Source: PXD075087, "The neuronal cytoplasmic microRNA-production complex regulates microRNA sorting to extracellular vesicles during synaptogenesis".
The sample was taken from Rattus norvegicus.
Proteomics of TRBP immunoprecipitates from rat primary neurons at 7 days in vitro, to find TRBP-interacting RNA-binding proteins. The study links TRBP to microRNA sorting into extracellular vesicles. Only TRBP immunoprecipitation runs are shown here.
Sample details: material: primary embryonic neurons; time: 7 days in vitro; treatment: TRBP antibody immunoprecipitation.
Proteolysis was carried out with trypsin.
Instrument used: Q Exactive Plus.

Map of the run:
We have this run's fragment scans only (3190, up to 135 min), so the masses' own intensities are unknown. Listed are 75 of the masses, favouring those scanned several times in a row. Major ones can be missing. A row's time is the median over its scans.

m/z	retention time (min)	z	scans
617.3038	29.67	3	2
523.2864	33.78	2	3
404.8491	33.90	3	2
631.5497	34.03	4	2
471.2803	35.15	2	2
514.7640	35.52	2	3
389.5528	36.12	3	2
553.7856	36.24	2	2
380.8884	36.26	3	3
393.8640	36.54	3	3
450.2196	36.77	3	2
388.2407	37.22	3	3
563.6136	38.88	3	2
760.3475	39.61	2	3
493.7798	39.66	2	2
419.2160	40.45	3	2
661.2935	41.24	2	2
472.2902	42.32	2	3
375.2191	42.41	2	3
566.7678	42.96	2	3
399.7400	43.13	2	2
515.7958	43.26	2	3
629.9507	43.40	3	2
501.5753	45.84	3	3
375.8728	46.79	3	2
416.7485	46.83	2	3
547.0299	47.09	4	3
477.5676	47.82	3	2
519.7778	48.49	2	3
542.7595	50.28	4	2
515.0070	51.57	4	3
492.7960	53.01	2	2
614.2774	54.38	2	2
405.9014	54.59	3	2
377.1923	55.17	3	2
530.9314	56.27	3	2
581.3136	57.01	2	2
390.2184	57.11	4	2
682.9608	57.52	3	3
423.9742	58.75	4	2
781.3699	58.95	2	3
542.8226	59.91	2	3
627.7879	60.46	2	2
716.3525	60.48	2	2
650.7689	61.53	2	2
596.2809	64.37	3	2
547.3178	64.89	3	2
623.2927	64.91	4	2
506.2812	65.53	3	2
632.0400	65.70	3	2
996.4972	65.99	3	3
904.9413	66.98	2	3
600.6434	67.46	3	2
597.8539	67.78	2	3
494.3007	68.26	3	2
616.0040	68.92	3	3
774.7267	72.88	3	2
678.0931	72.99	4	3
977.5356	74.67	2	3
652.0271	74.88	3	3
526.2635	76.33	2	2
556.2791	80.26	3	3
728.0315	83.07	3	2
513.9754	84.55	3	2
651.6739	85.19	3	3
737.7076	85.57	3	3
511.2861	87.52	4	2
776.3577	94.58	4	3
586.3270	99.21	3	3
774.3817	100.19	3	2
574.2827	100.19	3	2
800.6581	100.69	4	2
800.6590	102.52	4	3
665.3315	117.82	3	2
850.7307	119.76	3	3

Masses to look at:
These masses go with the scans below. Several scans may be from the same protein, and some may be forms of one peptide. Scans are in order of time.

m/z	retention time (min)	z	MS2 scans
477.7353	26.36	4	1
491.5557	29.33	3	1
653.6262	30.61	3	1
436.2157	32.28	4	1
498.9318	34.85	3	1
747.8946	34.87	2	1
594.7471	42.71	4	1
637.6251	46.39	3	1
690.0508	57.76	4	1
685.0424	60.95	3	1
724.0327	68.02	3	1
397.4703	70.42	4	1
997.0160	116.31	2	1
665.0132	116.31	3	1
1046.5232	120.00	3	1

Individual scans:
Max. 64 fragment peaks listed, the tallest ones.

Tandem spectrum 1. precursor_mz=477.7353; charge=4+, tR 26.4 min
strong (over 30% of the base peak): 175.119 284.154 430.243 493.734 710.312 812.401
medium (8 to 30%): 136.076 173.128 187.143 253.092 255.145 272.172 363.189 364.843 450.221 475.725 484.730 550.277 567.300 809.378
Proposed peptide: VDHETAGVLSSSGTHSAPR, 0.99
From: Adenomatous polyposis coli protein (Apc, P70478)
Labelled peaks: {"175.119": "y1", "272.172": "y2", "430.243": "y4", "567.300": "y5", "284.154": "y5²⁺", "363.189": "y7²⁺", "812.401": "y8", "450.221": "y9²⁺", "493.734": "y10²⁺", "550.277": "y11²⁺", "710.312": "b7", "809.378": "b8", "255.145": "y2-NH3", "484.730": "y10-H2O²⁺", "253.092": "DH internal"}

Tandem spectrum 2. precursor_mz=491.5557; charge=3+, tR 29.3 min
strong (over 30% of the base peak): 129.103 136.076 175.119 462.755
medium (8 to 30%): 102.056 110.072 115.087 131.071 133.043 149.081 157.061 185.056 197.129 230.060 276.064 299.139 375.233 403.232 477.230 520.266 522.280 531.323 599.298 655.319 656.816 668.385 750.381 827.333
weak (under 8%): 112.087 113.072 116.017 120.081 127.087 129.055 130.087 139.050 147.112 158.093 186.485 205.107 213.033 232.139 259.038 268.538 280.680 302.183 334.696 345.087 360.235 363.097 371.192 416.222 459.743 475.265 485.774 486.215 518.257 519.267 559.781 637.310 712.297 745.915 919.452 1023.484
Proposed peptide: C[Carbamidomethyl]DSADLRHDIDR, 0.99
From: Mitochondrial fission regulator 2 (Bclaf1, A0A0G2K1G0)
Labelled peaks: {"175.119": "y1", "403.232": "y3", "518.257": "y4", "655.319": "y5", "462.755": "y7²⁺", "520.266": "y8²⁺", "599.298": "y10²⁺", "656.816": "y11²⁺", "276.064": "b2", "363.097": "b3", "158.093": "y1-NH3", "637.310": "y5-H2O", "345.087": "b3-H2O", "133.043": "a1", "522.280": "DLRH internal", "110.072": "Imm-H", "112.087": "Imm-R-NH3"}

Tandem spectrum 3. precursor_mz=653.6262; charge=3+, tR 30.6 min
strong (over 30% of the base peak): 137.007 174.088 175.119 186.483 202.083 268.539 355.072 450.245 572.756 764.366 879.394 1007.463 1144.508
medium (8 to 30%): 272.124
Proposed peptide: NSAGDAEAVHQDGQEFQR, 0.90
From: E3 ubiquitin-protein ligase Praja-2 (Pja2, Q63364)
Labelled peaks: {"175.119": "y1", "450.245": "y3", "764.366": "y6", "879.394": "y7", "1007.463": "y8", "1144.508": "y9", "572.756": "y9²⁺", "202.083": "b2", "174.088": "a2", "272.124": "AEA internal"}

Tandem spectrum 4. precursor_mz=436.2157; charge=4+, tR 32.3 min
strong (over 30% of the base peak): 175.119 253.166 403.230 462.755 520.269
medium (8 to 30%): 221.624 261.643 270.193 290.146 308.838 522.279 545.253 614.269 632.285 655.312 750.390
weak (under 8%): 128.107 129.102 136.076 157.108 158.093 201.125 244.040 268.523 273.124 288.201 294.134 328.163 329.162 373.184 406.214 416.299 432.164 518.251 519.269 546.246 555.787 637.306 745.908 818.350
Compared with scan 2, the neutral mass is about 269.19 Da heavier. Shared peaks include scan 2's y1, y3, y4, y5, y7²⁺ and y8²⁺. Shifted by that mass: scan 2's b2 to 545.253 (b4 here), b3 to 632.285 (b5 here).
Proposed peptide: LRC[Carbamidomethyl]DSADLRHDIDR, 0.99
From: Mitochondrial fission regulator 2 (Bclaf1, A0A0G2K1G0)
Labelled peaks: {"175.119": "y1", "290.146": "y2", "403.230": "y3", "518.251": "y4", "655.312": "y5", "328.163": "y5²⁺", "406.214": "y6²⁺", "462.755": "y7²⁺", "308.838": "y7³⁺", "520.269": "y8²⁺", "555.787": "y9²⁺", "270.193": "b2", "545.253": "b4", "273.124": "b4²⁺", "632.285": "b5", "818.350": "b7", "157.108": "y1-H2O", "158.093": "y1-NH3", "637.306": "y5-H2O", "253.166": "b2-NH3", "614.269": "b5-H2O", "432.164": "RC[Carbamidomethyl]D internal", "522.279": "DLRH internal"}

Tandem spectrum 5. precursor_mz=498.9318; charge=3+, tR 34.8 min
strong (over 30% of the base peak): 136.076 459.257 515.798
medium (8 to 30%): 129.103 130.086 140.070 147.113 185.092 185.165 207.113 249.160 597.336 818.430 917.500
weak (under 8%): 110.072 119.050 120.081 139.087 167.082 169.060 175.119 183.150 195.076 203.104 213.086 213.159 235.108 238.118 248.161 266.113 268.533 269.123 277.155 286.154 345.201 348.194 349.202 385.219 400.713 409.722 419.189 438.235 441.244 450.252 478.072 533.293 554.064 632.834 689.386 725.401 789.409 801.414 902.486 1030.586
Proposed peptide: ETAYIVERPSTTK, 0.99
From: Mitochondrial fission regulator 2 (Bclaf1, A0A0G2K1G0)
Labelled peaks: {"147.113": "y1", "248.161": "y2", "533.293": "y5", "345.201": "y6²⁺", "818.430": "y7", "409.722": "y7²⁺", "917.500": "y8", "459.257": "y8²⁺", "1030.586": "y9", "515.798": "y9²⁺", "129.103": "y1-H2O", "130.086": "y1-NH3", "801.414": "y7-NH3", "400.713": "y7-H2O²⁺", "450.252": "y8-H2O²⁺", "213.086": "b2-H2O", "203.104": "a2", "167.082": "PS-H2O internal", "185.092": "PS internal", "185.165": "IV-CO internal", "207.113": "AY-CO internal", "213.159": "IV internal", "235.108": "AY internal", "249.160": "YI-CO internal", "277.155": "YI internal", "348.194": "AYI internal", "385.219": "VER internal", "136.076": "Imm-Y"}

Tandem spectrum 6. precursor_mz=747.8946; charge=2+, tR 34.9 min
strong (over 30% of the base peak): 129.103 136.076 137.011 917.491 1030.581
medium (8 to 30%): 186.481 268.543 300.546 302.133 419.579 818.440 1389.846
The same neutral mass as scan 5, at another charge and at about the same time. Shared peaks include scan 5's y7, y8 and y9.
Proposed peptide: ETAYIVERPSTTK, 0.90
From: Mitochondrial fission regulator 2 (Bclaf1, A0A0G2K1G0)
Labelled peaks: {"818.440": "y7", "917.491": "y8", "1030.581": "y9", "302.133": "b3", "129.103": "y1-H2O", "136.076": "Imm-Y"}

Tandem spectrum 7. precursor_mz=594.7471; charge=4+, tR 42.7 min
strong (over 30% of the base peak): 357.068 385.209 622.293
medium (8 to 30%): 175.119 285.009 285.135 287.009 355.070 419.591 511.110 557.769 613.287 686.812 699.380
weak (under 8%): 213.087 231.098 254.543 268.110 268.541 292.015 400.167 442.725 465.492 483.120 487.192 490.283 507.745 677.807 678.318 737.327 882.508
Proposed peptide: FHDSEGDDTEETEDYRQFR, 0.99
From: Mitochondrial fission regulator 2 (Bclaf1, A0A0G2K1G0)
Labelled peaks: {"175.119": "y1", "385.209": "y5²⁺", "442.725": "y6²⁺", "557.769": "y8²⁺", "622.293": "y9²⁺", "686.812": "y10²⁺", "737.327": "y11²⁺", "285.135": "b2", "400.167": "b3", "487.192": "b4", "613.287": "y9-H2O²⁺", "677.807": "y10-H2O²⁺", "213.087": "TE-H2O internal", "231.098": "TE internal"}

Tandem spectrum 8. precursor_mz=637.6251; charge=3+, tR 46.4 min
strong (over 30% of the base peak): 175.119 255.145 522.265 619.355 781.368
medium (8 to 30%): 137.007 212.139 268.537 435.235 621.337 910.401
Proposed peptide: FQQHFGQQEC[Carbamidomethyl]VSPYR, 0.90
From: Adenomatous polyposis coli protein (Apc, P70478)
Labelled peaks: {"175.119": "y1", "435.235": "y3", "522.265": "y4", "621.337": "y5", "781.368": "y6", "910.401": "y7"}

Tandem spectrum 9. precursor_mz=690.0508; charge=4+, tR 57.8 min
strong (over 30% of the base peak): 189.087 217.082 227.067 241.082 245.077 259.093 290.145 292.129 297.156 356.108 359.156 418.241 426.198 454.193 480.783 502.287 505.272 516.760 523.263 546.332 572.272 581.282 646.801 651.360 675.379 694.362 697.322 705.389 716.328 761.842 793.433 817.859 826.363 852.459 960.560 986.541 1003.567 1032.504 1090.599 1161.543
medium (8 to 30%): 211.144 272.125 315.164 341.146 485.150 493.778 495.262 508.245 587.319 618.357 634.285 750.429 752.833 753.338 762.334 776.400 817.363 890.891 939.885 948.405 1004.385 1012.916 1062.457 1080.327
Proposed peptide: YQGDGIVEDEEETMENNEEKKDR, 0.99
From: Mitochondrial fission regulator 2 (Bclaf1, A0A0G2K1G0)
Labelled peaks: {"290.145": "y2", "418.241": "y3", "546.332": "y4", "675.379": "y5", "1032.504": "y8", "516.760": "y8²⁺", "1161.543": "y9", "581.282": "y9²⁺", "646.801": "y10²⁺", "697.322": "y11²⁺", "761.842": "y12²⁺", "826.363": "y13²⁺", "890.891": "y14²⁺", "948.405": "y15²⁺", "1012.916": "y16²⁺", "1062.457": "y17²⁺", "292.129": "b2", "634.285": "b6", "508.245": "y8-NH3²⁺", "572.272": "y9-H2O²⁺", "752.833": "y12-H2O²⁺", "753.338": "y12-NH3²⁺", "817.363": "y13-H2O²⁺", "817.859": "y13-NH3²⁺", "939.885": "y15-NH3²⁺", "716.328": "b7-NH3"}

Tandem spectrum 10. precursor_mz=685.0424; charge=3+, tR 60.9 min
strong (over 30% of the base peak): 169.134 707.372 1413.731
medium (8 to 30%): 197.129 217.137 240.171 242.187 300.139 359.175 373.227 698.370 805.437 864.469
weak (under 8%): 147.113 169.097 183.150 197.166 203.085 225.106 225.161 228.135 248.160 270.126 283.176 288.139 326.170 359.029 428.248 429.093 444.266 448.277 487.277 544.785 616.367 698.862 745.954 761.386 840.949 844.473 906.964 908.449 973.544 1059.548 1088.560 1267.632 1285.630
Proposed peptide: LKMAPVPLDDSNRPASLTK, 0.99
From: Mitochondrial fission regulator 2 (Bclaf1, A0A0G2K1G0)
Labelled peaks: {"147.113": "y1", "248.160": "y2", "448.277": "y4", "616.367": "y6", "973.544": "y9", "487.277": "y9²⁺", "1088.560": "y10", "544.785": "y10²⁺", "1413.731": "y13", "707.372": "y13²⁺", "805.437": "y15²⁺", "840.949": "y16²⁺", "242.187": "b2", "373.227": "b3", "444.266": "b4", "698.370": "y13-H2O²⁺", "698.862": "y13-NH3²⁺", "225.161": "b2-NH3", "169.097": "AP internal", "169.134": "PV-CO internal", "197.129": "PV internal", "203.085": "MA internal", "300.139": "MAP internal", "326.170": "PLD internal"}

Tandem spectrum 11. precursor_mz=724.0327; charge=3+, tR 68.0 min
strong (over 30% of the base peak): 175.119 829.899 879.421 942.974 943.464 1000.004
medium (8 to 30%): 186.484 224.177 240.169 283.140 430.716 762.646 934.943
Proposed peptide: GNLKVHYMTHGTNNNSARR, 0.60
From: Sal-like protein 4 (Sall4, M0RDM1), if the peptide is right
Labelled peaks: {"175.119": "y1", "879.421": "y15²⁺", "1000.004": "y17²⁺", "943.464": "b8", "934.943": "y16-NH3²⁺"}

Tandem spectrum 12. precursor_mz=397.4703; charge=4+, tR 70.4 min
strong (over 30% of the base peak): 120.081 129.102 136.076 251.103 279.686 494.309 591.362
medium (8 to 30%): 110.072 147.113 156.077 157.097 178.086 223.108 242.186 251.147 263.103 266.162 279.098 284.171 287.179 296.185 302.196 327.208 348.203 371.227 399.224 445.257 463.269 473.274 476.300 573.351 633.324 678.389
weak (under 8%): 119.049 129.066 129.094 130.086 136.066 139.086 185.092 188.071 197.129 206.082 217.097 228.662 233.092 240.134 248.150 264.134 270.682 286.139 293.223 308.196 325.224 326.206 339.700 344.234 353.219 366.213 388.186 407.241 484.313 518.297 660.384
Proposed peptide: LKELFDYSPPLHK, 0.99
From: Mitochondrial fission regulator 2 (Bclaf1, A0A0G2K1G0)
Labelled peaks: {"147.113": "y1", "284.171": "y2", "494.309": "y4", "591.362": "y5", "296.185": "y5²⁺", "678.389": "y6", "339.700": "y6²⁺", "242.186": "b2", "371.227": "b3", "484.313": "b4", "129.102": "y1-H2O", "130.086": "y1-NH3", "266.162": "y2-H2O", "476.300": "y4-H2O", "660.384": "y6-H2O", "353.219": "b3-H2O", "157.097": "SP-CO internal", "185.092": "SP internal", "223.108": "YS-CO internal", "233.092": "YS-H2O internal", "251.103": "YS internal", "263.103": "FD internal", "279.098": "DY internal", "308.196": "PPL internal", "348.203": "PLH internal", "445.257": "PPLH internal", "518.297": "KELF internal", "110.072": "Imm-H", "120.081": "Imm-F", "136.076": "Imm-Y"}

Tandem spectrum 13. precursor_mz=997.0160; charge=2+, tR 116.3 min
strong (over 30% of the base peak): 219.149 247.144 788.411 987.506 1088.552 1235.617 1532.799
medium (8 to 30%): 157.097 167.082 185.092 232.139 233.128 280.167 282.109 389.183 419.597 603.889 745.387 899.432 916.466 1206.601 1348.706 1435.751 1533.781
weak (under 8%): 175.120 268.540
Proposed peptide: FVVDPSIFTAQPNTMLGR, 0.99
From: BTB domain containing 10 (Btbd10, A0A8I6A2B2)
Labelled peaks: {"175.120": "y1", "232.139": "y2", "788.411": "y7", "916.466": "y8", "987.506": "y9", "1088.552": "y10", "1235.617": "y11", "1348.706": "y12", "1435.751": "y13", "1532.799": "y14", "247.144": "b2", "899.432": "y8-NH3", "219.149": "a2", "157.097": "PS-CO internal", "167.082": "PS-H2O internal", "185.092": "PS internal"}

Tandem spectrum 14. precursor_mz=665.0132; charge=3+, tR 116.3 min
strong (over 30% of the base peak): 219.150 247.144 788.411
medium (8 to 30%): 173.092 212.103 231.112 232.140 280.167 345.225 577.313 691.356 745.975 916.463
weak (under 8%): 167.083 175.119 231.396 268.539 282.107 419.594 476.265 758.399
The same neutral mass as scan 13, in a different charge state and at about the same time. The peaks in common include scan 13's b2, y1, y2, y7 and y8.
Proposed peptide: FVVDPSIFTAQPNTMLGR, 0.99
From: BTB domain containing 10 (Btbd10, A0A8I6A2B2)
Labelled peaks: {"175.119": "y1", "232.140": "y2", "345.225": "y3", "476.265": "y4", "577.313": "y5", "691.356": "y6", "788.411": "y7", "916.463": "y8", "247.144": "b2", "219.150": "a2", "173.092": "TA internal", "212.103": "PN internal"}

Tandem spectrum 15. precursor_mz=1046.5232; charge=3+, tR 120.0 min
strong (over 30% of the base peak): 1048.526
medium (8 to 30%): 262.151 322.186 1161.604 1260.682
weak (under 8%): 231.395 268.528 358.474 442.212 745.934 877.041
Proposed peptide: GTGMIGYFGHSLGQEQTIVLPAQGMIEFR, 0.60
From: Purine-rich element-binding protein gamma (Purg, A6IVT5), if the peptide is right
Labelled peaks: {"322.186": "y2", "1048.526": "y9", "1161.604": "y10", "1260.682": "y11", "442.212": "b5-H2O"}

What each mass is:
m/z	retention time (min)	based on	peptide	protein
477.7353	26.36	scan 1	VDHETAGVLSSSGTHSAPR	Apc
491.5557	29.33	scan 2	C[Carbamidomethyl]DSADLRHDIDR	Bclaf1
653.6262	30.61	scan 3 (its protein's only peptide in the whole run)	NSAGDAEAVHQDGQEFQR	Pja2 (rests on one peptide)
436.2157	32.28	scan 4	LRC[Carbamidomethyl]DSADLRHDIDR	Bclaf1
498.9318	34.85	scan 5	ETAYIVERPSTTK	Bclaf1
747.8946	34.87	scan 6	ETAYIVERPSTTK	Bclaf1
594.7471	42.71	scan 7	FHDSEGDDTEETEDYRQFR	Bclaf1
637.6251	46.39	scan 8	FQQHFGQQEC[Carbamidomethyl]VSPYR	Apc
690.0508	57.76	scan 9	YQGDGIVEDEEETMENNEEKKDR	Bclaf1
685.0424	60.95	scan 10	LKMAPVPLDDSNRPASLTK	Bclaf1
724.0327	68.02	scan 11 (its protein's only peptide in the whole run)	GNLKVHYMTHGTNNNSARR (uncertain)	Sall4, if the peptide is right (rests on one peptide)
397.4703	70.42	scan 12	LKELFDYSPPLHK	Bclaf1
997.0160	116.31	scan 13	FVVDPSIFTAQPNTMLGR	Btbd10
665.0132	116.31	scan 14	FVVDPSIFTAQPNTMLGR	Btbd10
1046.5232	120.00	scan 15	GTGMIGYFGHSLGQEQTIVLPAQGMIEFR (uncertain)	Purg, if the peptide is right

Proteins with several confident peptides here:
- Scans 1 and 8: 2 peptides of Adenomatous polyposis coli protein (Apc, P70478). These scans cover residues 282-300 and 1087-1101 of its 2842 residues.
- Scans 2, 4, 5, 6, 7, 9, 10 and 12: 7 peptides of Mitochondrial fission regulator 2 (Bclaf1, A0A0G2K1G0). These scans cover residues 399-417, 468-480, 510-522, 554-572, 691-704 and 898-920 of its 926 residues.